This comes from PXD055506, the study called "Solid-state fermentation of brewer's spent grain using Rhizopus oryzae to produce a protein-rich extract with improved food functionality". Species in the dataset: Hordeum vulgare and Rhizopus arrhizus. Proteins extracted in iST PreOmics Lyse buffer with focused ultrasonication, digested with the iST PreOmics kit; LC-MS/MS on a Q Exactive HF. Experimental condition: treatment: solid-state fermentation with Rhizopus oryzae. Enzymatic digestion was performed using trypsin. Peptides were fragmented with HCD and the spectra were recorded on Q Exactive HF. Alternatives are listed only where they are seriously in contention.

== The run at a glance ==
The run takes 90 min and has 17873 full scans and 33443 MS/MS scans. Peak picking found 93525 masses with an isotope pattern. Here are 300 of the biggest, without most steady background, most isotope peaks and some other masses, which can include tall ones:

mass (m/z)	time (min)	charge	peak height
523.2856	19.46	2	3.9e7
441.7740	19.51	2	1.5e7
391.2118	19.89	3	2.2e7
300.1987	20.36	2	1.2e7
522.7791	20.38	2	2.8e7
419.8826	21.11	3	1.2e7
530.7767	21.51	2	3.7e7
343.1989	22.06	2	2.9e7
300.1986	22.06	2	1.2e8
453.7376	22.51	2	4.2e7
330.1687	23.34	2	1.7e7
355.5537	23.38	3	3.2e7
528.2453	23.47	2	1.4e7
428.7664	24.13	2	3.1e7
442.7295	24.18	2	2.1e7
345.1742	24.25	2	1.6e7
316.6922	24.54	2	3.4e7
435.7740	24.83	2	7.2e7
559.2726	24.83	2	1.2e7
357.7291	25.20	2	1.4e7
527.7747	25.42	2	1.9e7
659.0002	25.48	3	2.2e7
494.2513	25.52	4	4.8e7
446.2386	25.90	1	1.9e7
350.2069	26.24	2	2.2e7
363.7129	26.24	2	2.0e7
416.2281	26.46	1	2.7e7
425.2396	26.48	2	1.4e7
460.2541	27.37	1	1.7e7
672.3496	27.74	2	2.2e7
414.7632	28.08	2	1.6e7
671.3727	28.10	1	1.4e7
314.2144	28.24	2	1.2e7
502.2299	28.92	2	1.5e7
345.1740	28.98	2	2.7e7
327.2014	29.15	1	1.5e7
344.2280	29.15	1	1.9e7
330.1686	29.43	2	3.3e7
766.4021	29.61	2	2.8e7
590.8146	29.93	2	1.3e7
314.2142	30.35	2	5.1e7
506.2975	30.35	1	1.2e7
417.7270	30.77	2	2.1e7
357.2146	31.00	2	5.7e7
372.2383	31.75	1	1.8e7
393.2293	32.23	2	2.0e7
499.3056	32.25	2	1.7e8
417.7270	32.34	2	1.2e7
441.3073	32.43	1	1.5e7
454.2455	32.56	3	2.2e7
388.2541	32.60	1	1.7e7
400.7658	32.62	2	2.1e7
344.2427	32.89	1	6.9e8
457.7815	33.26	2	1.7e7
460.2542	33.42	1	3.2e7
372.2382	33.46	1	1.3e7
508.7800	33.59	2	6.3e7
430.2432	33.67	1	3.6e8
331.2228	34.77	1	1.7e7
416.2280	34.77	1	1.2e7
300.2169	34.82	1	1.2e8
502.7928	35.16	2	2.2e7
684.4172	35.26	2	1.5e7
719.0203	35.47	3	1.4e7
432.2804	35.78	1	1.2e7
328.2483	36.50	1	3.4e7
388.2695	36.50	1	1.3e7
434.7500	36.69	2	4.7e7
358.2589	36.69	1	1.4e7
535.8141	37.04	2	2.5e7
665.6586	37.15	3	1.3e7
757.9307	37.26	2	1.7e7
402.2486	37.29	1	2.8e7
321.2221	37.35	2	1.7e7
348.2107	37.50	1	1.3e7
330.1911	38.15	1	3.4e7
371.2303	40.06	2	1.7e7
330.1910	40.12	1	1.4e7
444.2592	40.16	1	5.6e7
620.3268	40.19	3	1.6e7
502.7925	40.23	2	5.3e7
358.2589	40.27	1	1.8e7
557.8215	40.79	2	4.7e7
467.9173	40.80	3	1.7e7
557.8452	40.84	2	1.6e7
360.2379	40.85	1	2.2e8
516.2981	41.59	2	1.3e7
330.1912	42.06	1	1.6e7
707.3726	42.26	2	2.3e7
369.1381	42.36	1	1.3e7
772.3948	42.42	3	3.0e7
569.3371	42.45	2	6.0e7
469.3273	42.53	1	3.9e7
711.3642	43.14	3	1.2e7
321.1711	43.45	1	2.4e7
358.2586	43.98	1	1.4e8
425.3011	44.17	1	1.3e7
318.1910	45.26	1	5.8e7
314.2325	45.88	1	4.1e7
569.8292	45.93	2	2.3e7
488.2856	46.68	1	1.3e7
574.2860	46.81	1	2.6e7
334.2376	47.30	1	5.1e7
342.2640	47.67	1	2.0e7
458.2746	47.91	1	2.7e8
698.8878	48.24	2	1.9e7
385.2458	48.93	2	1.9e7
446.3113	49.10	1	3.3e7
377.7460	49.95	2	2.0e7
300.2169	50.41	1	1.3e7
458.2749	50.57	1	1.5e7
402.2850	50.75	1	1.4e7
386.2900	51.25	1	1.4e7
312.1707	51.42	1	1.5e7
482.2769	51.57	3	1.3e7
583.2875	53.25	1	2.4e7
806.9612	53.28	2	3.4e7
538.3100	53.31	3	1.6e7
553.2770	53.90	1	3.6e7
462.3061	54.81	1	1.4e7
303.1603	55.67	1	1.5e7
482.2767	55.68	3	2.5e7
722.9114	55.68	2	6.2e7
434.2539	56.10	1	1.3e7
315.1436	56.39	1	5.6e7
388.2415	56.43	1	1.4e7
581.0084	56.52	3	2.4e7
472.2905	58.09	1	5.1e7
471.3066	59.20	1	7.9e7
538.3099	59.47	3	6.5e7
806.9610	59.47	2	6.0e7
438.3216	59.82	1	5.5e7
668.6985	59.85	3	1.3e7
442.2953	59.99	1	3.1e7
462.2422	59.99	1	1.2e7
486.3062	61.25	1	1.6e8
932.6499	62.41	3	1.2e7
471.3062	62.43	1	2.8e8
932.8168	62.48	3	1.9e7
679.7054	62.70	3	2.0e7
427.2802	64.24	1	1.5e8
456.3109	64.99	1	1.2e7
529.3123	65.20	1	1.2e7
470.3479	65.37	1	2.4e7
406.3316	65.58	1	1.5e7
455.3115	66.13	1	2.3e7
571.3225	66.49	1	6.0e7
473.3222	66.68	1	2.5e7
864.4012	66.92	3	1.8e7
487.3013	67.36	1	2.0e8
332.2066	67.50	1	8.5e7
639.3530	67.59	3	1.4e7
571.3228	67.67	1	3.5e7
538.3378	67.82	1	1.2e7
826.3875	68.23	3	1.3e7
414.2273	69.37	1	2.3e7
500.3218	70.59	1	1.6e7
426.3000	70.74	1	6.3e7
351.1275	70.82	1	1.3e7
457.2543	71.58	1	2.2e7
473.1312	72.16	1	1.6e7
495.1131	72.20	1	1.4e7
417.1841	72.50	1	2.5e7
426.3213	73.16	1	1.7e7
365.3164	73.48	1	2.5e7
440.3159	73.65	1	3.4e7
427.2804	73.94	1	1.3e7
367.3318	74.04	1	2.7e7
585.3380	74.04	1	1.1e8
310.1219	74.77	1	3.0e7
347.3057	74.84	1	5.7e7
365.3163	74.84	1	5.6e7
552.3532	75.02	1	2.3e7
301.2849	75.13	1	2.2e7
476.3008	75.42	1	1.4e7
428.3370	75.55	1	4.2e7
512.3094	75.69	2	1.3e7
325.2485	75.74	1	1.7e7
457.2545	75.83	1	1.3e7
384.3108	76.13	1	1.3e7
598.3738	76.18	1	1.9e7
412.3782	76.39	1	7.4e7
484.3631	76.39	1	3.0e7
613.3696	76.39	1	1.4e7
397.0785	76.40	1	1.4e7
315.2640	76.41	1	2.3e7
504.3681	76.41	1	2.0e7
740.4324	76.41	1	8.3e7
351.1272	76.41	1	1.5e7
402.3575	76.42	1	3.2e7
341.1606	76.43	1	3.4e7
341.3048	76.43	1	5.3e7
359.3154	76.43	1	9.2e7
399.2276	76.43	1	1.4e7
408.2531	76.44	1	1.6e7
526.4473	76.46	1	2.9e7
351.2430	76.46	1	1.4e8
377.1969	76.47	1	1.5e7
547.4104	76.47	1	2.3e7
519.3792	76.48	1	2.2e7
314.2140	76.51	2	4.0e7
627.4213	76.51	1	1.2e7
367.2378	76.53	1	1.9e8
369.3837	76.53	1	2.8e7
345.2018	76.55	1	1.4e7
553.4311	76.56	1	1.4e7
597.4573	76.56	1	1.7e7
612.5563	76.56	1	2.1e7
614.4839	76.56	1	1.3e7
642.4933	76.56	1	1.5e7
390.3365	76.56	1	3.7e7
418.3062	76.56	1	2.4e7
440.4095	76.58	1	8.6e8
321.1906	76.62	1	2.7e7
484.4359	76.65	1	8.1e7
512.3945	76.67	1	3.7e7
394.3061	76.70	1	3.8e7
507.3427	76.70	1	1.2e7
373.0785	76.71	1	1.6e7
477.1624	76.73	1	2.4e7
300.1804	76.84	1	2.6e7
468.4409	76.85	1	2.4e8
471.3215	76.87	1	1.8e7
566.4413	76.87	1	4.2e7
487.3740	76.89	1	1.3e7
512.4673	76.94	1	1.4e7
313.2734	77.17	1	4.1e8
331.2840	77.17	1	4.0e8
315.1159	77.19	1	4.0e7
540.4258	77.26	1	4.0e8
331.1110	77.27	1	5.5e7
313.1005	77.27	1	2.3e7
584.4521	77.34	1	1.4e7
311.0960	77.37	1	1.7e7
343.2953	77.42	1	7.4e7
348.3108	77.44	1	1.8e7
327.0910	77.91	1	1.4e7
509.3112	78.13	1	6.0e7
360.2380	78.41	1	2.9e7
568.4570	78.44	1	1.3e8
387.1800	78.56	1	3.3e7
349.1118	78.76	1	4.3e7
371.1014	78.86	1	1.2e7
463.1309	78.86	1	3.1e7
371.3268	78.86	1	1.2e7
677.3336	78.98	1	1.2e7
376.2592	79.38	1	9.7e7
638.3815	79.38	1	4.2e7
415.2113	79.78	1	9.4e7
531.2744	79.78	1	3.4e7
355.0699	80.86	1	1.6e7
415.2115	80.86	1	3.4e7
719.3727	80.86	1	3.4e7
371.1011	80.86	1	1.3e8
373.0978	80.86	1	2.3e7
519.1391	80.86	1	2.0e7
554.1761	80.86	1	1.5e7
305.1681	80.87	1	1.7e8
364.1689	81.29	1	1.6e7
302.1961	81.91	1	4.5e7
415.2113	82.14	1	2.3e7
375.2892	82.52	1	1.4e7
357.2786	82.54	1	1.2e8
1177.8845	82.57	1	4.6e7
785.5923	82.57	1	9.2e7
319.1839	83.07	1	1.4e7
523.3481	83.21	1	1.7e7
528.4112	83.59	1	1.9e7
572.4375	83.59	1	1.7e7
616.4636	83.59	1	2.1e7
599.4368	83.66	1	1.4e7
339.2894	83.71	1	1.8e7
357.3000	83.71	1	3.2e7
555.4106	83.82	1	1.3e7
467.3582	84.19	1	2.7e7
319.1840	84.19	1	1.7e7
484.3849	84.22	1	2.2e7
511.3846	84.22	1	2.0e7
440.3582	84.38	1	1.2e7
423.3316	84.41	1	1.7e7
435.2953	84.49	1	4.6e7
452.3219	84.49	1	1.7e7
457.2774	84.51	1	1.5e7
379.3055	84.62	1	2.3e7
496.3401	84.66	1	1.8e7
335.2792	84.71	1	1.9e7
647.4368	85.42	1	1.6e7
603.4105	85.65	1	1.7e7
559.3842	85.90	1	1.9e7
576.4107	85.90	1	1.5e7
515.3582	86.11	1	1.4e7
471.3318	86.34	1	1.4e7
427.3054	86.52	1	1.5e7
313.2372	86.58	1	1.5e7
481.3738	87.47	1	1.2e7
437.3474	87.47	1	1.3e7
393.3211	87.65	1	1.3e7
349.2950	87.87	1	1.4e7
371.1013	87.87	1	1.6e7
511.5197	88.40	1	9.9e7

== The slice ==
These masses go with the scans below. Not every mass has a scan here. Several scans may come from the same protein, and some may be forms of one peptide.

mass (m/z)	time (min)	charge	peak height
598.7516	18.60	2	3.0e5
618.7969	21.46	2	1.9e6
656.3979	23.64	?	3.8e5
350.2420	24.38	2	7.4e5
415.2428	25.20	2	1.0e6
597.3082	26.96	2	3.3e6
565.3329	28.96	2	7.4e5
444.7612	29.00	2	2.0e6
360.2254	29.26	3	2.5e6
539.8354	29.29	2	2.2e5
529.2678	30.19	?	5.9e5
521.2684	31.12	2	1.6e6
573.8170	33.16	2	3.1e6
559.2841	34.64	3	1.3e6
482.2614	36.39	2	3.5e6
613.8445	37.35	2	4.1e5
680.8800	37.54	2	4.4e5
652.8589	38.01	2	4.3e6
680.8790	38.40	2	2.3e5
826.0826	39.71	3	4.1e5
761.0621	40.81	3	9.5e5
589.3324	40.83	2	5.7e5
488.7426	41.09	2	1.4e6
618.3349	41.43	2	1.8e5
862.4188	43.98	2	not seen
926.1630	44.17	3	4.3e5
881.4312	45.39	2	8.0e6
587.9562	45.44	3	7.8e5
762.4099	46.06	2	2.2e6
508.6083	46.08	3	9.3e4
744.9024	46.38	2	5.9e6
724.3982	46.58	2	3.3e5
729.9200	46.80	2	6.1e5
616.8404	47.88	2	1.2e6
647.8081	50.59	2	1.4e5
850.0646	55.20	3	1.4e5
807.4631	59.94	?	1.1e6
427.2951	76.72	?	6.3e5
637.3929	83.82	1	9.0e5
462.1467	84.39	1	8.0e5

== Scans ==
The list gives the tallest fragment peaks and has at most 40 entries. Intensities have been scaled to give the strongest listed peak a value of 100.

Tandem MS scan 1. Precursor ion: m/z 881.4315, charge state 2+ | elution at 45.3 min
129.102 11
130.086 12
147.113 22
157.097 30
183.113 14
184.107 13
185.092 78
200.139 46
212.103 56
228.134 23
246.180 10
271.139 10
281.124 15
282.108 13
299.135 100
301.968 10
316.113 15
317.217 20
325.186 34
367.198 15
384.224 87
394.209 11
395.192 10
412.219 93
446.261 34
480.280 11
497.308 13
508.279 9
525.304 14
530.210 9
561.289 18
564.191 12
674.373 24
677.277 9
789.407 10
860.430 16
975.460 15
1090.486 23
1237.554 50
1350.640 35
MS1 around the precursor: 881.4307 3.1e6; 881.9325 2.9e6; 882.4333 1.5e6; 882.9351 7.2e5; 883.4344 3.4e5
Matched peaks: {"y1-H2O": 129.102, "y1-NH3": 130.086, "y1": 147.113, "a2": 157.097, "int PN-CO": 184.107, "b2": 185.092, "int NI-CO": 200.139, "int PN": 212.103, "int NI": 228.134, "y2": 246.180, "a3": 271.139, "b3-H2O": 281.124, "b3-NH3": 282.108, "b3": 299.135, "int DEA": 316.113, "y3": 317.217, "int PNI": 325.186, "a4": 384.224, "b4-H2O": 394.209, "b4-NH3": 395.192, "b4": 412.219, "y4": 446.261, "a5": 497.308, "b5-NH3": 508.279, "b5": 525.304, "y5": 561.289, "y6": 674.373, "y7": 789.407, "y8": 860.430, "y9": 975.460, "y10": 1090.486, "y11": 1237.554, "y12": 1350.640}
Candidates:
1. SPNIIFDDADLDEAVK | 0.99
Protein: Aldehyde dehydrogenase domain-containing protein (G6F51_004924, A0A9P7CCA1, Rhizopus oryzae)

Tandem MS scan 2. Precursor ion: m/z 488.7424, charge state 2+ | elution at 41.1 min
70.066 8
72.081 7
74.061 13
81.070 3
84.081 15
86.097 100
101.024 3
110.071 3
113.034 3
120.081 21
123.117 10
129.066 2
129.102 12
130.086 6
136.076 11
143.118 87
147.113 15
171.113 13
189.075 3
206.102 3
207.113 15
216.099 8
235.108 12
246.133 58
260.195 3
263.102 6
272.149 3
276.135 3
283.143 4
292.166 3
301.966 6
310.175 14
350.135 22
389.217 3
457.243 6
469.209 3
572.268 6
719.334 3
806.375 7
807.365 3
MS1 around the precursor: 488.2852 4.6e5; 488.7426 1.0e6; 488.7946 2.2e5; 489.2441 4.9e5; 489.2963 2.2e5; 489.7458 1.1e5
Matched peaks: {"K-NH3 immonium": 84.081, "L/I immonium": 86.097, "F immonium": 120.081, "y1-H2O": 129.102, "y1-NH3": 130.086, "Y immonium": 136.076, "a2": 143.118, "y1": 147.113, "b2": 171.113, "int SF-CO": 207.113, "int SF": 235.108, "int FD": 263.102, "y2-H2O": 292.166, "y2": 310.175, "int SFD": 350.135, "y3": 457.243, "y4": 572.268, "y5": 719.334, "y6": 806.375}
Candidates:
1. GLSFDFYK | 0.99
Protein: Peroxidase (LOC123441077, F2E8A9, Hordeum vulgare)

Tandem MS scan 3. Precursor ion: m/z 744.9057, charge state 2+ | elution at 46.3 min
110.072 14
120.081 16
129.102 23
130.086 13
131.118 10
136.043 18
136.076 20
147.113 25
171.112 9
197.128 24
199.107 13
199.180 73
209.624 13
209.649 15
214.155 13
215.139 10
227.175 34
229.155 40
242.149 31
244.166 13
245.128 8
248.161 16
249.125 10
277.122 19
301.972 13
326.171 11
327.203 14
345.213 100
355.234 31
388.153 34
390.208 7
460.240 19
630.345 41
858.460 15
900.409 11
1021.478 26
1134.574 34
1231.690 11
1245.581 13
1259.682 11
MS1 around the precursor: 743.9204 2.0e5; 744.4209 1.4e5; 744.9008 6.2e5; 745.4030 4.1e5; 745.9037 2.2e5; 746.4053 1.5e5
Matched peaks: {"y1-H2O": 129.102, "y1-NH3": 130.086, "y1": 147.113, "int GI": 171.112, "int PT": 199.107, "a2": 199.180, "int LQ-CO": 214.155, "b2": 227.175, "int LQ": 242.149, "y2": 248.161, "int LM[Dioxidation]-CO": 249.125, "int LM[Dioxidation]": 277.122, "int IDP": 326.171, "y3-H2O": 327.203, "y3": 345.213, "b3": 355.234, "int LM[Dioxidation]L": 390.208, "y4": 460.240, "y6": 630.345, "y8": 858.460, "y9": 1021.478, "y10": 1134.574}
Candidates:
1. ILQLM[Dioxidation]LDGIDPTK | 0.90
Protein: Aspartic proteinase oryzasin-1 (LOC123404415, A0A8I6XYT6, Hordeum vulgare)

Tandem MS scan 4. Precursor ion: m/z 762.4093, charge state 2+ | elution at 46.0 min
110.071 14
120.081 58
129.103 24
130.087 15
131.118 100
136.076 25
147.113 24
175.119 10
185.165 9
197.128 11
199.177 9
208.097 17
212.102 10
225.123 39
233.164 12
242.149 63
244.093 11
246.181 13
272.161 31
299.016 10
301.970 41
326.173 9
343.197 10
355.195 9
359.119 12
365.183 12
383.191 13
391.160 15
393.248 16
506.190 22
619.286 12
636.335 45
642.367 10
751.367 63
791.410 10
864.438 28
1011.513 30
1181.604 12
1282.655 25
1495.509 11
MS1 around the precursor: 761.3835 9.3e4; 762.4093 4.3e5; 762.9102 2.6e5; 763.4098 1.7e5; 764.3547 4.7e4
Matched peaks: {"F immonium": 120.081, "y1-H2O": 129.103, "y1-NH3": 130.087, "y1": 147.113, "b2-NH3": 225.123, "b2": 242.149, "int NE": 244.093, "y2": 246.181, "int TGL": 272.161, "b3-NH3": 326.173, "b3": 343.197, "int N[Deamidated]NE": 359.119, "b4-NH3": 383.191, "int NEF": 391.160, "y3": 393.248, "int N[Deamidated]NEF": 506.190, "y5": 636.335, "b6-H2O": 642.367, "y6": 751.367, "y7": 864.438, "y8": 1011.513, "y10": 1181.604, "y11": 1282.655}
Candidates:
1. LQTGLFIN[Deamidated]NEFVK | 0.95
Protein: Aldehyde dehydrogenase domain-containing protein (G6F51_004924, A0A9P7CCA1, Rhizopus oryzae)

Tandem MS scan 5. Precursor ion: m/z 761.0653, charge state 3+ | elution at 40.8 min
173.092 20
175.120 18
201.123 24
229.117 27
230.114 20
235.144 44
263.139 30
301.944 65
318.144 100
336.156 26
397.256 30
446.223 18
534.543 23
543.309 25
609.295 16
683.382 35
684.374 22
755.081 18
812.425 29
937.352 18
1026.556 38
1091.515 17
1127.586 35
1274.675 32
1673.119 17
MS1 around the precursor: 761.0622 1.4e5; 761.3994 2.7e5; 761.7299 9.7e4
Matched peaks: {"b2": 173.092, "int VE-CO": 201.123, "int VE": 229.117, "int ASA": 230.114, "int YV-CO": 235.144, "int YV": 263.139, "b3-H2O": 318.144, "b3": 336.156, "y3": 397.256, "y7": 683.382, "y8": 812.425, "y10": 1026.556, "y12": 1274.675}
Candidates:
1. ATYVVESTGVFTTIEGASAHLK | 0.90
Protein: Glyceraldehyde-3-phosphate dehydrogenase (G6F51_004965, A0A9P6YEB5, Rhizopus oryzae)

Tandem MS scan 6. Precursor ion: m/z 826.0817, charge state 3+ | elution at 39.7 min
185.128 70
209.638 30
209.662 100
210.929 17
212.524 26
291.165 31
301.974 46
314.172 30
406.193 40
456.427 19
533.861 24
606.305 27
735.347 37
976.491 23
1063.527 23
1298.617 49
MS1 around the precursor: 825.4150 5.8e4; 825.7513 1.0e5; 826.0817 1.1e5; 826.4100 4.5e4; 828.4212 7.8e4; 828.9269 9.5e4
Matched peaks: {"b2": 185.128, "y3": 291.165, "b3": 314.172, "y4": 406.193, "y6": 606.305, "y7": 735.347, "y9": 976.491, "y10": 1063.527, "b11": 1298.617}
Candidates:
1. LAELIDRDNEELSQIESLDSGK picked at isotope +2 | 0.90
Protein: Aldehyde dehydrogenase domain-containing protein (G6F51_004924, A0A9P7CCA1, Rhizopus oryzae)

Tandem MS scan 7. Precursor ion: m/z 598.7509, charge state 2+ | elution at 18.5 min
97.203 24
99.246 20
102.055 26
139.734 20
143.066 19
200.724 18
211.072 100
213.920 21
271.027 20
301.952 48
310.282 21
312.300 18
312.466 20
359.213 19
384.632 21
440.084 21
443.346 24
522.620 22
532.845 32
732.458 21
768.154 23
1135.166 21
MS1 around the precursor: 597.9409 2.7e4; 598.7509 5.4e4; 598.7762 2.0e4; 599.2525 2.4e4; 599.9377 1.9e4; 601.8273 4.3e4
Matched peaks: nothing assigned
Candidates: not identified

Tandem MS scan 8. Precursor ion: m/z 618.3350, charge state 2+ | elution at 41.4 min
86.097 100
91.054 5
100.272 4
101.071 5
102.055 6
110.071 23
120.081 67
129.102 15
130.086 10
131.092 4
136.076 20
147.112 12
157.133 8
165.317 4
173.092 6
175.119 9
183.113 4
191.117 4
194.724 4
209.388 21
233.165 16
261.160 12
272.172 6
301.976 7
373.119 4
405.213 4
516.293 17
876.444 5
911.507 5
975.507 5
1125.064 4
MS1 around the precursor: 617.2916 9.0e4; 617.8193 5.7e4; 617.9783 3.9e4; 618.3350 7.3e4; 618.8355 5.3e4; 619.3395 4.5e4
Matched peaks: {"L/I immonium": 86.097, "F immonium": 120.081, "y1": 175.119, "a2": 233.165, "b2": 261.160, "y2": 272.172, "y4": 516.293, "y7": 876.444, "y8-CH4SO": 911.507, "y8": 975.507}
Candidates:
1. LFVNM[Oxidation]VPFPR | 0.99
Protein: Tubulin beta chain (G6F64_009759, A0A9P6X2B8, Rhizopus oryzae)

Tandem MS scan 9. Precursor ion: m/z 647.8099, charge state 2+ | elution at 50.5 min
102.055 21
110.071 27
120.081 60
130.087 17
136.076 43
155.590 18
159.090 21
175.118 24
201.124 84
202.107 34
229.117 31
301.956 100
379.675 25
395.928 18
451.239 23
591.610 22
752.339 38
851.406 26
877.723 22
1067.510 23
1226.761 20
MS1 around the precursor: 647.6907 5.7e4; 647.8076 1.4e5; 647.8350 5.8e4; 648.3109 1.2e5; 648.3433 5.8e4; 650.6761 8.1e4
Matched peaks: {"W immonium": 159.090, "y1": 175.118, "a2": 201.124, "b2": 229.117, "y5": 752.339, "y6": 851.406}
Candidates:
1. DLGSAVWDM[Dioxidation]IR | 0.80
2. DLGSAVW[Dioxidation]DMIR | 0.05
Localization is not certain.
Protein: Predicted protein (LOC123395040, F2DED9, Hordeum vulgare)

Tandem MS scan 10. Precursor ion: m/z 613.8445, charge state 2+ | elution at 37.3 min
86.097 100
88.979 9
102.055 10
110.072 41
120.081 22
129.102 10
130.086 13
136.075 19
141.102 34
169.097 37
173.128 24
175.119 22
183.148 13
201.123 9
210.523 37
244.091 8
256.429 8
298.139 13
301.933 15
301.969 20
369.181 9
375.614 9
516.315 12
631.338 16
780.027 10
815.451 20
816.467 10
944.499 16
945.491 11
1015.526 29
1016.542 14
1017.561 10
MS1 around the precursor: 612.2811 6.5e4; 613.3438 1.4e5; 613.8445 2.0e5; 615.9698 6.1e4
Matched peaks: {"L/I immonium": 86.097, "E immonium": 102.055, "y1": 175.119, "a2": 183.148, "int PAE": 298.139, "y4": 516.315, "y5": 631.338, "y7": 815.451, "y8": 944.499, "y9": 1015.526}
Candidates:
1. IPAEALDVIER picked at isotope +1 | 0.99
Protein: Predicted protein (LOC123449476, F2CZ51, Hordeum vulgare)

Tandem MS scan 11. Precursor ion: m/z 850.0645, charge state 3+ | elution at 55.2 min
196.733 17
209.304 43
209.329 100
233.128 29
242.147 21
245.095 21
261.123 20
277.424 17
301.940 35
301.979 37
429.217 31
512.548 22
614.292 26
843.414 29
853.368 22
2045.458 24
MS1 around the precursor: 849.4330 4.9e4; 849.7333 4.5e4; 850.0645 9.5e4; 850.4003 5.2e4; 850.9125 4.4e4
Matched peaks: {"b4": 429.217, "b6": 614.292, "y7": 843.414}
Candidates:
1. APM[Oxidation]IANPDFQDDPYIYAFDSLK picked at isotope +1 | 0.60
Protein: Calreticulin (F2D365, Hordeum vulgare), if the peptide is right

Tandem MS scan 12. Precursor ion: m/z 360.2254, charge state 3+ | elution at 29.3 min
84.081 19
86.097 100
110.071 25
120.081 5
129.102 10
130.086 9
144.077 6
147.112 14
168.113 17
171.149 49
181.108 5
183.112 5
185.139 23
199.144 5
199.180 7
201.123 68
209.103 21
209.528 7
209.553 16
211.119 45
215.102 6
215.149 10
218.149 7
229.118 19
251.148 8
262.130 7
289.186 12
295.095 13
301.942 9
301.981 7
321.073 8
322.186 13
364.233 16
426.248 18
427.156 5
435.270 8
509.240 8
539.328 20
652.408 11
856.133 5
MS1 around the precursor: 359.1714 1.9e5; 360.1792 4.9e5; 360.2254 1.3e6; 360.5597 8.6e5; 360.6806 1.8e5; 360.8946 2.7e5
Matched peaks: {"K-NH3 immonium": 84.081, "L/I immonium": 86.097, "H immonium": 110.071, "y1-H2O": 129.102, "y1-NH3": 130.086, "y1": 147.112, "a2": 171.149, "int HA-CO": 181.108, "b2": 199.144, "y2-NH3": 201.123, "int HA": 209.103, "int VD": 215.102, "y2": 218.149, "int DL": 229.118, "int IH": 251.148, "y3": 289.186, "int IHA": 322.186, "int LIH": 364.233, "y4": 426.248, "int LIHA": 435.270, "y5": 539.328, "y6": 652.408}
Candidates:
1. VVDLLIHAAK | 0.99
Protein: Glyceraldehyde-3-phosphate dehydrogenase (G6F51_004965, A0A9P6YEB5, Rhizopus oryzae)

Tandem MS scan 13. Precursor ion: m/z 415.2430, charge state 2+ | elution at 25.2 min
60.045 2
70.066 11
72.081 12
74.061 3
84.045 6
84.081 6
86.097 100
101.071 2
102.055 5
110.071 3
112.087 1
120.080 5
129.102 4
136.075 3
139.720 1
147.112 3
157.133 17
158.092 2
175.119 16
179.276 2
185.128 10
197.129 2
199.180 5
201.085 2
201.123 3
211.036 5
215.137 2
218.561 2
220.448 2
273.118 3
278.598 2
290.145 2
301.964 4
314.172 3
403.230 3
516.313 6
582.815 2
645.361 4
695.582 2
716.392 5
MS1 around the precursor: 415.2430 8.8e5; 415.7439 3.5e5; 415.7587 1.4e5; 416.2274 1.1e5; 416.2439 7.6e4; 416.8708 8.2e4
Matched peaks: {"E-H2O immonium": 84.045, "L/I immonium": 86.097, "E immonium": 102.055, "R-NH3 immonium": 112.087, "a2": 157.133, "y1-NH3": 158.092, "y1": 175.119, "b2": 185.128, "int AE": 201.085, "y2-NH3": 273.118, "y2": 290.145, "b3": 314.172, "y3": 403.230, "y4": 516.313, "y5": 645.361, "y6": 716.392}
Candidates:
1. LAELIDR | 0.98
Protein: Aldehyde dehydrogenase domain-containing protein (G6F51_004924, A0A9P7CCA1, Rhizopus oryzae)

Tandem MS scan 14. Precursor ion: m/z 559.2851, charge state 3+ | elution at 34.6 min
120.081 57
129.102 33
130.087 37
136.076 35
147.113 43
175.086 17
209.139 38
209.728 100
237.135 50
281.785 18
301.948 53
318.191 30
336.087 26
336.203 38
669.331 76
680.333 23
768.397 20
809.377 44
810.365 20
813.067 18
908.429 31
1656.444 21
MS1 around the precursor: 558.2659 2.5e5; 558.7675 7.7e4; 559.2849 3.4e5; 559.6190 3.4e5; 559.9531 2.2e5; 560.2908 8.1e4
Matched peaks: {"F immonium": 120.081, "y1-H2O": 129.102, "y1-NH3": 130.087, "y1": 147.113, "a2": 209.139, "b2": 237.135, "b3-H2O": 318.191, "int GM[Dioxidation]D": 336.087, "b3": 336.203, "b6": 669.331, "y6": 680.333, "b7": 768.397, "y7": 809.377, "y8": 908.429}
Candidates:
1. HVVFGEVVEGM[Dioxidation]DVVK | 0.85
Protein: Peptidyl-prolyl cis-trans isomerase (LOC123402860, A0A8I6Y1Y4, Hordeum vulgare)

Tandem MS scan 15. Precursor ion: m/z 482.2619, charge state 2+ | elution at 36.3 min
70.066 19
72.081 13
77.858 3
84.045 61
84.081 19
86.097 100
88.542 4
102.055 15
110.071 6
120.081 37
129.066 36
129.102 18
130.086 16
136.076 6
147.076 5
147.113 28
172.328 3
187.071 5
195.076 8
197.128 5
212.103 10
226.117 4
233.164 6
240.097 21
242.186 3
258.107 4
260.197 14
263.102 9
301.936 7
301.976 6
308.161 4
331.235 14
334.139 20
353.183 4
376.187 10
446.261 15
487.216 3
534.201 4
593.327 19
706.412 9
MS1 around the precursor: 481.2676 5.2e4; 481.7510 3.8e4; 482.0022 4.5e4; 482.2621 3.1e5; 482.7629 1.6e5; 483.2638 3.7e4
Matched peaks: {"E-H2O immonium": 84.045, "K-NH3 immonium": 84.081, "L/I immonium": 86.097, "a1": 102.055, "F immonium": 120.081, "y1-H2O": 129.102, "y1-NH3": 130.086, "y1": 147.113, "int DA": 187.071, "b2-H2O": 240.097, "y2-H2O": 242.186, "b2": 258.107, "y2": 260.197, "int FD": 263.102, "y3": 331.235, "int FDA": 334.139, "b3-H2O": 353.183, "int LFD": 376.187, "y4": 446.261, "y5": 593.327, "y6": 706.412}
Candidates:
1. EQLFDALK | 0.99
Protein: Aspartate aminotransferase (LOC123444459, A0A8I6Y1B6, Hordeum vulgare)

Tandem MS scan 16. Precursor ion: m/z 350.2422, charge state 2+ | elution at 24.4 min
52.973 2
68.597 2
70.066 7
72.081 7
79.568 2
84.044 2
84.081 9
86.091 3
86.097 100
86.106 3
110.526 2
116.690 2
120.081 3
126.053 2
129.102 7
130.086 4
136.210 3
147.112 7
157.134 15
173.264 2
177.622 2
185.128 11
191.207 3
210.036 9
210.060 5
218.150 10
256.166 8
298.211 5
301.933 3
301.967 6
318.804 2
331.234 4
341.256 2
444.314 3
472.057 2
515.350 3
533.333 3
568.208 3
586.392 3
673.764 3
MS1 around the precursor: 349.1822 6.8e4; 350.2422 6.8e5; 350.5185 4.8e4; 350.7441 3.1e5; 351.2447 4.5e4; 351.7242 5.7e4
Matched peaks: {"K-NH3 immonium": 84.081, "L/I immonium": 86.097, "y1-H2O": 129.102, "y1-NH3": 130.086, "y1": 147.112, "a2": 157.134, "b2": 185.128, "y2": 218.150, "b3": 256.166, "int ALL": 298.211, "y3": 331.234, "y4": 444.314, "y5": 515.350, "y6": 586.392}
Candidates:
1. LAALLAK | 0.30
2. IAAILAK | 0.30
3. IAALIAK | 0.30
Mass alone cannot separate the I and L versions.
Protein: 3-isopropylmalate dehydrogenase (G6F51_000738, A0A9P6YNH4, Rhizopus oryzae)

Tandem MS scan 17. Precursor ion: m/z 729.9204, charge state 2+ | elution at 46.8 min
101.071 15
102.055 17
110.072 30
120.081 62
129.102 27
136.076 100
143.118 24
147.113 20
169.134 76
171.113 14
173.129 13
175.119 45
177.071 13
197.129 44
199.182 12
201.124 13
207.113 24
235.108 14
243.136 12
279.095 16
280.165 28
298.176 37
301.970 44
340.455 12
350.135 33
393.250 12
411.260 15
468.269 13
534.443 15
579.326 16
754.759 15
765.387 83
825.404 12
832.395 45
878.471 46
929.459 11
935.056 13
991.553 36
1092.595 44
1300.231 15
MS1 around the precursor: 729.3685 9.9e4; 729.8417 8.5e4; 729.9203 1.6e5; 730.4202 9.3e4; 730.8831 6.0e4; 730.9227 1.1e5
Matched peaks: {"E immonium": 102.055, "Y immonium": 136.076, "a2": 143.118, "b2": 171.113, "y1": 175.119, "int PVT-H2O": 280.165, "int PVT": 298.176, "int IPVT": 411.260, "y5": 579.326, "y7": 765.387, "y8": 878.471, "y9": 991.553, "y10": 1092.595}
Candidates:
1. GIPVTLIGEAVYAR | 0.99
Protein: 6-phosphogluconate dehydrogenase, decarboxylating (G6F51_002703, A0A9P6YKD8, Rhizopus oryzae)

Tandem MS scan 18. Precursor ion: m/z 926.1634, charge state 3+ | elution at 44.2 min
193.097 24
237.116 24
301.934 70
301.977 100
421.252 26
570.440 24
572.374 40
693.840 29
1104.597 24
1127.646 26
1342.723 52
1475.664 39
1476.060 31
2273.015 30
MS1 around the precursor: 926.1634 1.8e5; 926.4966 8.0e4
Matched peaks: {"b4": 421.252, "y6": 572.374, "y11": 1127.646, "y13": 1342.723}
Candidates:
1. VALHYGTGTISGYISQDNVQVGGLVVK picked at isotope +1 | 0.60
Protein: Aspartic proteinase oryzasin-1 (LOC123404415, A0A8I6XYT6, Hordeum vulgare), if the peptide is right

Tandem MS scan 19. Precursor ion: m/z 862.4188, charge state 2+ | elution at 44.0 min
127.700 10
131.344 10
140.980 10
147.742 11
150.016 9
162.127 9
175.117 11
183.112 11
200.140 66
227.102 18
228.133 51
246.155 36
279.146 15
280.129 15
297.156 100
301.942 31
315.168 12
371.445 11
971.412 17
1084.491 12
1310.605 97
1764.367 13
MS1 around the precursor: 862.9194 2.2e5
Matched peaks: {"y1": 175.117, "a2": 200.140, "int PE": 227.102, "b2": 228.133, "y2": 246.155, "b3-H2O": 297.156, "b3": 315.168, "y8": 971.412, "y9": 1084.491, "y11": 1310.605}
Candidates:
1. NLSVPELTAQM[Dioxidation]FDAR | 0.85
Protein: Tubulin beta chain (G6F64_009759, A0A9P6X2B8, Rhizopus oryzae)

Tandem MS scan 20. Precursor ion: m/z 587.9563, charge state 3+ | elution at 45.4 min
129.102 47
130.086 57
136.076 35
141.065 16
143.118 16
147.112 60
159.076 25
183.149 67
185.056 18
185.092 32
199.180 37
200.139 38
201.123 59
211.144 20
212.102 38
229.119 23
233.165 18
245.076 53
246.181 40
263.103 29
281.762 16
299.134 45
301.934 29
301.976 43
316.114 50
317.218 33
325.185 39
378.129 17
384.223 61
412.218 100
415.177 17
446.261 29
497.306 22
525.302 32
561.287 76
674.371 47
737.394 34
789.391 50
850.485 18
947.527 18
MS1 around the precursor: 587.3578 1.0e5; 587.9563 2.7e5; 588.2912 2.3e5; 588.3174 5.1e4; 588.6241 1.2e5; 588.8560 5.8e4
Same neutral mass as scan 1, in a different charge state and at about the same time. Recurring here: scan 1's b5, y1, y2, y3, y4, y5, y6 and y7.
Matched peaks: {"y1-H2O": 129.102, "y1-NH3": 130.086, "y1": 147.112, "b2": 185.092, "y2": 246.181, "b3": 299.134, "int DEA": 316.114, "y3": 317.218, "int PNI": 325.185, "int FDD": 378.129, "a4": 384.223, "b4": 412.218, "y4": 446.261, "a5": 497.306, "b5": 525.302, "y5": 561.287, "y6": 674.371, "y7": 789.391}
Candidates:
1. SPNIIFDDADLDEAVK | 0.99
Protein: Aldehyde dehydrogenase domain-containing protein (G6F51_004924, A0A9P7CCA1, Rhizopus oryzae)

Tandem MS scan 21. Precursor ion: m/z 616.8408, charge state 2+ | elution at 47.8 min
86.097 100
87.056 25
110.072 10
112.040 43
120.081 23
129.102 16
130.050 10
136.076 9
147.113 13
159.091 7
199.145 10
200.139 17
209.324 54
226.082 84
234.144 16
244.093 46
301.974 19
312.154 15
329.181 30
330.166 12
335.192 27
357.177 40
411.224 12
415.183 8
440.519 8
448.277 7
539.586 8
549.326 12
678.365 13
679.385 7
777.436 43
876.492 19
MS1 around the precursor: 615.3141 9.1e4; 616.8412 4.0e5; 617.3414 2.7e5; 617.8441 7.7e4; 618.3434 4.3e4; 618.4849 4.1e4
Matched peaks: {"L/I immonium": 86.097, "N immonium": 87.056, "y1-H2O": 129.102, "b1": 130.050, "y1": 147.113, "int VV": 199.145, "b2-H2O": 226.082, "y2": 234.144, "b2": 244.093, "int VET-H2O": 312.154, "a3": 329.181, "int VET": 330.166, "y3": 335.192, "b3": 357.177, "y4": 448.277, "y5": 549.326, "y6": 678.365, "y7": 777.436}
Candidates:
1. [Acetyl]-SNLVVETITSK | 0.99
Protein: Aldehyde dehydrogenase domain-containing protein (G6F51_004924, A0A9P7CCA1, Rhizopus oryzae)

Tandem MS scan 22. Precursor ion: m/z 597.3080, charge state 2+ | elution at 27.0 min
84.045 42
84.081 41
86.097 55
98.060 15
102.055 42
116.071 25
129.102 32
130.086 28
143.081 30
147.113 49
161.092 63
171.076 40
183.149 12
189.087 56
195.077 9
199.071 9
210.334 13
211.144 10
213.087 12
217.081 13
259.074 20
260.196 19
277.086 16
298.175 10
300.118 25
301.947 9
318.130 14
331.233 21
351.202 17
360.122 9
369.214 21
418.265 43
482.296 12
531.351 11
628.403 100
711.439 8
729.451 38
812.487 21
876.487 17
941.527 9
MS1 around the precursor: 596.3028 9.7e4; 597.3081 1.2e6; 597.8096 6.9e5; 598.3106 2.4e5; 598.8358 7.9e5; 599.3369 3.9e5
Matched peaks: {"E-H2O immonium": 84.045, "K-NH3 immonium": 84.081, "L/I immonium": 86.097, "E immonium": 102.055, "y1-H2O": 129.102, "y1-NH3": 130.086, "y1": 147.113, "a2": 161.092, "b2-H2O": 171.076, "int PL-CO": 183.149, "b2": 189.087, "int SE-H2O": 199.071, "int PL": 211.144, "int SE": 217.081, "int EM[Oxidation]-H2O": 259.074, "y2": 260.196, "int EM[Oxidation]": 277.086, "int PLS": 298.175, "b3-H2O": 300.118, "b3": 318.130, "y3": 331.233, "int PLSA": 369.214, "y4": 418.265, "int PLSAL": 482.296, "y5": 531.351, "y6": 628.403, "y7-H2O": 711.439, "y7": 729.451, "y8-CH4SO": 812.487, "y8": 876.487, "y9-CH4SO": 941.527}
Candidates:
1. TSEM[Oxidation]TPLSALK | 0.99
Protein: Aldehyde dehydrogenase domain-containing protein (G6F51_004924, A0A9P7CCA1, Rhizopus oryzae)

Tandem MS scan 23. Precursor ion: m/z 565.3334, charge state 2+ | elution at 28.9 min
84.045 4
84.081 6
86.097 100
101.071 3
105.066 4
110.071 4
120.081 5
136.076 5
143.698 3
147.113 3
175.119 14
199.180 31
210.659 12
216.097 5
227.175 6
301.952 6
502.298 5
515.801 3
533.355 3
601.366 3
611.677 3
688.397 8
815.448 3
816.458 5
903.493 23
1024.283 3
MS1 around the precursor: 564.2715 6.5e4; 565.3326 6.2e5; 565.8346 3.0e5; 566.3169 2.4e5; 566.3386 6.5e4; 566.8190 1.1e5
Matched peaks: {"Q-NH3 immonium": 84.045, "L/I immonium": 86.097, "Q immonium": 101.071, "y1": 175.119, "a2": 199.180, "int SQ": 216.097, "b2": 227.175, "y4": 502.298, "y5": 601.366, "y6": 688.397, "y7": 816.458, "y8": 903.493}
Candidates:
1. LISQSVLVDR | 0.99
Protein: 40S ribosomal protein S25 (G6F51_008070, A0A9P6Y8D1, Rhizopus oryzae)

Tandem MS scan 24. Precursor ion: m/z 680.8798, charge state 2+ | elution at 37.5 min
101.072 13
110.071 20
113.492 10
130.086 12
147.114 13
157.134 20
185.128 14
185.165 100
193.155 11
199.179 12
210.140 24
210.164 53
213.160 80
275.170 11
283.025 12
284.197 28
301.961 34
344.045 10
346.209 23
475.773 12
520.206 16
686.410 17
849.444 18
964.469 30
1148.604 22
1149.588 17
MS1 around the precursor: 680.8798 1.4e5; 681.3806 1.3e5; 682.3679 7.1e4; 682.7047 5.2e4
Matched peaks: {"y1-NH3": 130.086, "y1": 147.114, "int AL-CO": 157.134, "int AL": 185.128, "a2": 185.165, "b2": 213.160, "y3": 275.170, "b3": 284.197, "y4": 346.209, "y8": 686.410, "y9": 849.444, "y10": 964.469, "y12": 1148.604}
Candidates:
1. LVALDM[Dioxidation]GALVAGAK | 0.90
Protein: Chaperone protein ClpB1 (LOC123446999, F2E1V5, Hordeum vulgare)

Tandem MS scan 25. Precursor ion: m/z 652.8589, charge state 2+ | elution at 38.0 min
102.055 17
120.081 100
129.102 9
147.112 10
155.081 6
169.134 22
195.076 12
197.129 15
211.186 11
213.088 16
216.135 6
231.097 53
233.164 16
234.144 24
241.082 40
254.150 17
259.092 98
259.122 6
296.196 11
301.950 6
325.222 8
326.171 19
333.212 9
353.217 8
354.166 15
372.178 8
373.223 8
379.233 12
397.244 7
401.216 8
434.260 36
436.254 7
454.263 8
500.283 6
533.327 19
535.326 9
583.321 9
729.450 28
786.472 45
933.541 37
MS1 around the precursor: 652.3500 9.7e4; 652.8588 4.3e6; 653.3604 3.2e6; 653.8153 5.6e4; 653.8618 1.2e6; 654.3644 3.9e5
Matched peaks: {"a1": 102.055, "F immonium": 120.081, "y1-H2O": 129.102, "y1": 147.112, "int GP": 155.081, "int PV-CO": 169.134, "int PV": 197.129, "y2-H2O": 216.135, "a2": 231.097, "y2": 234.144, "b2-H2O": 241.082, "int GPV": 254.150, "b2": 259.092, "int PVV": 296.196, "y3": 333.212, "int GPVV": 353.217, "b3-H2O": 354.166, "b3": 372.178, "int PVVT": 397.244, "int FGPV": 401.216, "y4": 434.260, "y5": 533.327, "y7": 729.450, "y8": 786.472, "y9": 933.541}
Candidates:
1. EEIFGPVVTVSK | 0.99
Protein: Aldehyde dehydrogenase domain-containing protein (G6F51_004924, A0A9P7CCA1, Rhizopus oryzae)

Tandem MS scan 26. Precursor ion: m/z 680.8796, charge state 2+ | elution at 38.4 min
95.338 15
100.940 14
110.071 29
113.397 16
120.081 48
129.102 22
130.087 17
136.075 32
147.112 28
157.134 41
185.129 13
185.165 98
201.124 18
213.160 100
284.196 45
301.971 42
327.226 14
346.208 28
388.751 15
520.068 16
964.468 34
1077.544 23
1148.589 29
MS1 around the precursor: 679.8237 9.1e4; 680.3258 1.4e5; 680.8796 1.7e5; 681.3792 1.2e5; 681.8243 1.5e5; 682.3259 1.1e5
Matched peaks: {"y1-H2O": 129.102, "y1-NH3": 130.087, "y1": 147.112, "int AL-CO": 157.134, "int AL": 185.129, "a2": 185.165, "y2-NH3": 201.124, "b2": 213.160, "b3": 284.196, "y4": 346.208, "y10": 964.468, "y11": 1077.544, "y12": 1148.589}
Candidates:
1. LVALDM[Dioxidation]GALVAGAK | 0.40
Protein: Chaperone protein ClpB1 (LOC123446999, F2E1V5, Hordeum vulgare), if the peptide is right

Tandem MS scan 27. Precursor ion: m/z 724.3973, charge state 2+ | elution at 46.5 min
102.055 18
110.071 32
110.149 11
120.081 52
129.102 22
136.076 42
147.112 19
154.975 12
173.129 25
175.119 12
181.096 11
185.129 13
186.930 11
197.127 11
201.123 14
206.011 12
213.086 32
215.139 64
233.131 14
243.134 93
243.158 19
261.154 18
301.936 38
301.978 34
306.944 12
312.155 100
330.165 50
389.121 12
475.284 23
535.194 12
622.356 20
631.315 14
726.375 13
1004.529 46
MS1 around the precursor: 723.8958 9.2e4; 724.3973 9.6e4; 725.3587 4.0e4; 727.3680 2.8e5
Matched peaks: {"E immonium": 102.055, "F immonium": 120.081, "y1-H2O": 129.102, "y1": 147.112, "int SL-CO": 173.129, "int SL": 201.123, "int PD": 213.086, "a2": 215.139, "b2": 243.134, "y3": 261.154, "b3-H2O": 312.155, "b3": 330.165, "y5": 475.284, "y6": 622.356, "y10": 1004.529}
Candidates:
1. LESLPDVAFTIGGK picked at isotope +1 | 0.99
Protein: Aspartic proteinase oryzasin-1 (LOC123404415, A0A8I6XYT6, Hordeum vulgare)

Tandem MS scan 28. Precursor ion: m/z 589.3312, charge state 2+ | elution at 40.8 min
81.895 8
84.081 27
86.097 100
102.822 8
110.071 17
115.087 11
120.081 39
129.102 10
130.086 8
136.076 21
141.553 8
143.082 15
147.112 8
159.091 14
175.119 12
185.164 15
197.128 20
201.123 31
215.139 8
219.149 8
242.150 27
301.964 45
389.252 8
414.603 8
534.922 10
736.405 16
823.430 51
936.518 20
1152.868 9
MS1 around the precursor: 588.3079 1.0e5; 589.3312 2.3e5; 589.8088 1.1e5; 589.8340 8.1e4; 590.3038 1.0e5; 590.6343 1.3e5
Matched peaks: {"L/I immonium": 86.097, "a2": 115.087, "F immonium": 120.081, "b2": 143.082, "y1": 175.119, "int TL-H2O": 197.128, "int LS": 201.123, "int TL": 215.139, "b3": 242.150, "y3": 389.252, "y6": 736.405, "y7": 823.430, "y8": 936.518}
Candidates:
1. AAVLSFAETLR | 0.99
Protein: Ketoreductase domain-containing protein (LOC123430213, A0A8I7B312, Hordeum vulgare)

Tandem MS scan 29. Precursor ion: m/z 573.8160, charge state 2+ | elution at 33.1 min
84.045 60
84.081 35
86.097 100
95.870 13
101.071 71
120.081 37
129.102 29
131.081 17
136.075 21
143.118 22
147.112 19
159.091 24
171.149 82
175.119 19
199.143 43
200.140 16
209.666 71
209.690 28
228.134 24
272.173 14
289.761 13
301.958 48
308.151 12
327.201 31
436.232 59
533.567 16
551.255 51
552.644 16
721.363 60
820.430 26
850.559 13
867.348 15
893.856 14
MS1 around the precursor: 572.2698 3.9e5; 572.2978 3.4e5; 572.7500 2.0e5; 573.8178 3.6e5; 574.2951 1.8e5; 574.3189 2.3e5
Matched peaks: {"Q-NH3 immonium": 84.045, "L/I immonium": 86.097, "Q immonium": 101.071, "F immonium": 120.081, "a2": 171.149, "y1": 175.119, "b2": 199.143, "int VQ-CO": 200.140, "int VQ": 228.134, "b3": 327.201, "y4": 436.232, "y5": 551.255, "y7": 721.363, "y8": 820.430}
Candidates:
1. VVQVGIN[Deamidated]GFGR | 0.99
Protein: Glyceraldehyde-3-phosphate dehydrogenase (G6F51_004965, A0A9P6YEB5, Rhizopus oryzae)

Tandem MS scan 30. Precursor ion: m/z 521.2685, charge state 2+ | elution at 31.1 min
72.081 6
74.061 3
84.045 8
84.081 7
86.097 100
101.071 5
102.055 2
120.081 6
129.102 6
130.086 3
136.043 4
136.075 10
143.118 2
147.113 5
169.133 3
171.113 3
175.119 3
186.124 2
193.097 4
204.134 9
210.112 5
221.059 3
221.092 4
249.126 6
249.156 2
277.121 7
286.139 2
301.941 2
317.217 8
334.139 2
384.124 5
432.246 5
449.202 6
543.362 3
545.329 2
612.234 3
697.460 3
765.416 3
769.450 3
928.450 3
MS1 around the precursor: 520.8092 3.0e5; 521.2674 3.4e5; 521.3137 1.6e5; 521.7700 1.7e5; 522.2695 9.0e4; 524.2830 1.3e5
Matched peaks: {"K-NH3 immonium": 84.081, "L/I immonium": 86.097, "y1-H2O": 129.102, "y1-NH3": 130.086, "Y immonium": 136.075, "int IG-CO": 143.118, "y1": 147.113, "int IG": 171.113, "y2-H2O": 186.124, "int GY-CO": 193.097, "y2": 204.134, "int M[Dioxidation]G": 221.059, "int GY": 221.092, "a2": 249.126, "b2": 277.121, "int DIG": 286.139, "y3": 317.217, "b3": 334.139, "int M[Dioxidation]GY": 384.124, "y4": 432.246, "int GYID": 449.202, "y5": 545.329, "y7": 765.416, "y8": 928.450}
Candidates:
1. IM[Dioxidation]GYIDIGK | 0.90
Protein: Aldehyde dehydrogenase domain-containing protein (G6F51_004924, A0A9P7CCA1, Rhizopus oryzae)

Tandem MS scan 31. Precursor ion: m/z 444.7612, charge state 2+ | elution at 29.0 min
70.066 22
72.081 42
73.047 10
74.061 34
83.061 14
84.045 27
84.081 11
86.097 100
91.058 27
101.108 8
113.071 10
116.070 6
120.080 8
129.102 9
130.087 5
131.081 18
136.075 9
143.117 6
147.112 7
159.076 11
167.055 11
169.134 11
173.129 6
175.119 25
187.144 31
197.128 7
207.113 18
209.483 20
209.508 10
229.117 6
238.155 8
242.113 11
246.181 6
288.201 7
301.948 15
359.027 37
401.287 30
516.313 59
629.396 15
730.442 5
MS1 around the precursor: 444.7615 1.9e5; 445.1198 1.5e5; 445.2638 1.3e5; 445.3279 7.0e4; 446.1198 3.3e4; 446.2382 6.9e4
Matched peaks: {"T immonium": 74.061, "L/I immonium": 86.097, "a2": 131.081, "b2": 159.076, "y1": 175.119, "b3-H2O": 242.113, "y2": 288.201, "y3": 401.287, "y4": 516.313, "y5": 629.396, "y6": 730.442}
Candidates:
1. ASTIDLIR | 0.99
Protein: ATP synthase protein MI25 (LOC123443789, A0A8I7B9Y4, Hordeum vulgare)

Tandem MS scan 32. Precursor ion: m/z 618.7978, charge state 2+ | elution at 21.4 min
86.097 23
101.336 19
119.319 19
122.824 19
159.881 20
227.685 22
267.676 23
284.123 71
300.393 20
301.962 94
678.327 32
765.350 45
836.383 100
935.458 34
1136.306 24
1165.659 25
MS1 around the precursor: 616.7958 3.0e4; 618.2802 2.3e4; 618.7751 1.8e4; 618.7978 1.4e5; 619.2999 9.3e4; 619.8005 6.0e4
Matched peaks: {"b3-H2O": 284.123, "y6": 678.327, "y7": 765.350, "y8": 836.383, "y9": 935.458}
Candidates:
1. DSVVASGGPEYR | 0.90
Protein: Peroxidase (LOC123441077, F2E8A9, Hordeum vulgare)

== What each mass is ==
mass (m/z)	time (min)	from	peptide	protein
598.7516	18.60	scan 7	unknown	-
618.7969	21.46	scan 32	DSVVASGGPEYR	Peroxidase (F2E8A9)
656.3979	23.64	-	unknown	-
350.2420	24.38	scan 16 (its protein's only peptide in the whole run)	LAALLAK (I or L uncertain)	3-isopropylmalate dehydrogenase (A0A9P6YNH4) (rests on one peptide)
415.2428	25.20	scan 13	LAELIDR	Aldehyde dehydrogenase domain-containing protein (A0A9P7CCA1)
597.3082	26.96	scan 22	TSEM[Oxidation]TPLSALK	Aldehyde dehydrogenase domain-containing protein (A0A9P7CCA1)
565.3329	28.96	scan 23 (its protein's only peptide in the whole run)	LISQSVLVDR	40S ribosomal protein S25 (A0A9P6Y8D1) (rests on one peptide)
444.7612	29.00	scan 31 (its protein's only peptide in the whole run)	ASTIDLIR	ATP synthase protein MI25 (A0A8I7B9Y4) (rests on one peptide)
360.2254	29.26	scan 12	VVDLLIHAAK	Glyceraldehyde-3-phosphate dehydrogenase (A0A9P6YEB5)
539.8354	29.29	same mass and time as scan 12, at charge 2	VVDLLIHAAK	Glyceraldehyde-3-phosphate dehydrogenase (A0A9P6YEB5)
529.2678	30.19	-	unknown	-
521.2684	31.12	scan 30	IM[Dioxidation]GYIDIGK	Aldehyde dehydrogenase domain-containing protein (A0A9P7CCA1)
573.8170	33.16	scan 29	VVQVGIN[Deamidated]GFGR	Glyceraldehyde-3-phosphate dehydrogenase (A0A9P6YEB5)
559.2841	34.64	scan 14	HVVFGEVVEGM[Dioxidation]DVVK	Peptidyl-prolyl cis-trans isomerase (A0A8I6Y1Y4)
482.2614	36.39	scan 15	EQLFDALK	Aspartate aminotransferase (A0A8I6Y1B6)
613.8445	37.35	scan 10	IPAEALDVIER picked at isotope +1	Predicted protein (F2CZ51)
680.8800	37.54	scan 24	LVALDM[Dioxidation]GALVAGAK	Chaperone protein ClpB1 (F2E1V5)
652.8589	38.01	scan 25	EEIFGPVVTVSK	Aldehyde dehydrogenase domain-containing protein (A0A9P7CCA1)
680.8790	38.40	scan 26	LVALDM[Dioxidation]GALVAGAK (only a guess)	Chaperone protein ClpB1 (F2E1V5), if the peptide is right
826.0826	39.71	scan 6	LAELIDRDNEELSQIESLDSGK picked at isotope +2	Aldehyde dehydrogenase domain-containing protein (A0A9P7CCA1)
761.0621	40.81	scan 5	ATYVVESTGVFTTIEGASAHLK	Glyceraldehyde-3-phosphate dehydrogenase (A0A9P6YEB5)
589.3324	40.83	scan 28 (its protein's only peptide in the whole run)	AAVLSFAETLR	Ketoreductase domain-containing protein (A0A8I7B312) (rests on one peptide)
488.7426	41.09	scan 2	GLSFDFYK	Peroxidase (F2E8A9)
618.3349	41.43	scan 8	LFVNM[Oxidation]VPFPR	Tubulin beta chain (A0A9P6X2B8)
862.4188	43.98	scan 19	NLSVPELTAQM[Dioxidation]FDAR	Tubulin beta chain (A0A9P6X2B8)
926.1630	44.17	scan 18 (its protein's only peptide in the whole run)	VALHYGTGTISGYISQDNVQVGGLVVK picked at isotope +1 (uncertain)	Aspartic proteinase oryzasin-1 (A0A8I6XYT6), if the peptide is right (rests on one peptide)
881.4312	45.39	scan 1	SPNIIFDDADLDEAVK	Aldehyde dehydrogenase domain-containing protein (A0A9P7CCA1)
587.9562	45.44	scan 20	SPNIIFDDADLDEAVK	Aldehyde dehydrogenase domain-containing protein (A0A9P7CCA1)
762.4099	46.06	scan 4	LQTGLFIN[Deamidated]NEFVK	Aldehyde dehydrogenase domain-containing protein (A0A9P7CCA1)
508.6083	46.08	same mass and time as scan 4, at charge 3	LQTGLFIN[Deamidated]NEFVK	Aldehyde dehydrogenase domain-containing protein (A0A9P7CCA1)
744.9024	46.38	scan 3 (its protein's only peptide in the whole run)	ILQLM[Dioxidation]LDGIDPTK	Aspartic proteinase oryzasin-1 (A0A8I6XYT6) (rests on one peptide)
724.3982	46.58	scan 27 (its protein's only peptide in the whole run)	LESLPDVAFTIGGK picked at isotope +1	Aspartic proteinase oryzasin-1 (A0A8I6XYT6) (rests on one peptide)
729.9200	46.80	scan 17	GIPVTLIGEAVYAR	6-phosphogluconate dehydrogenase, decarboxylating (A0A9P6YKD8)
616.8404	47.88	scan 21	[Acetyl]-SNLVVETITSK	Aldehyde dehydrogenase domain-containing protein (A0A9P7CCA1)
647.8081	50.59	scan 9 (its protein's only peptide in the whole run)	DLGSAVWDM[Dioxidation]IR (site uncertain)	Predicted protein (F2DED9) (rests on one peptide)
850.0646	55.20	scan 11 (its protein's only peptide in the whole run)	APM[Oxidation]IANPDFQDDPYIYAFDSLK picked at isotope +1 (uncertain)	Calreticulin (F2D365), if the peptide is right (rests on one peptide)
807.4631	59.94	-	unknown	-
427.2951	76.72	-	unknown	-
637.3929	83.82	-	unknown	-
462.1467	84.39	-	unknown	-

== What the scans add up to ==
- Scans 1, 4, 6, 13, 20, 21, 22, 25 and 30: 8 peptides of Aldehyde dehydrogenase domain-containing protein (G6F51_004924, A0A9P7CCA1, Rhizopus oryzae). These scans cover residues 2-12, 18-30, 87-108, 188-198, 268-283, 348-356 and 393-404 of its 494 residues.
- Scans 2 and 32: 2 peptides of Peroxidase (LOC123441077, F2E8A9, Hordeum vulgare). These scans cover residues 58-65 and 166-177 of its 380 residues.
- Scans 3 and 27: 2 peptides of Aspartic proteinase oryzasin-1 (LOC123404415, A0A8I6XYT6, Hordeum vulgare). These scans cover residues 332-344 and 428-441 of its 506 residues. Scan 18 may belong here too.
- Scans 5, 12 and 29: 3 peptides of Glyceraldehyde-3-phosphate dehydrogenase (G6F51_004965, A0A9P6YEB5, Rhizopus oryzae). These scans cover residues 2-12, 91-112 and 323-332 of its 338 residues.
- Scans 8 and 19: 2 peptides of Tubulin beta chain (G6F64_009759, A0A9P6X2B8, Rhizopus oryzae). These scans cover residues 253-262 and 283-297 of its 457 residues.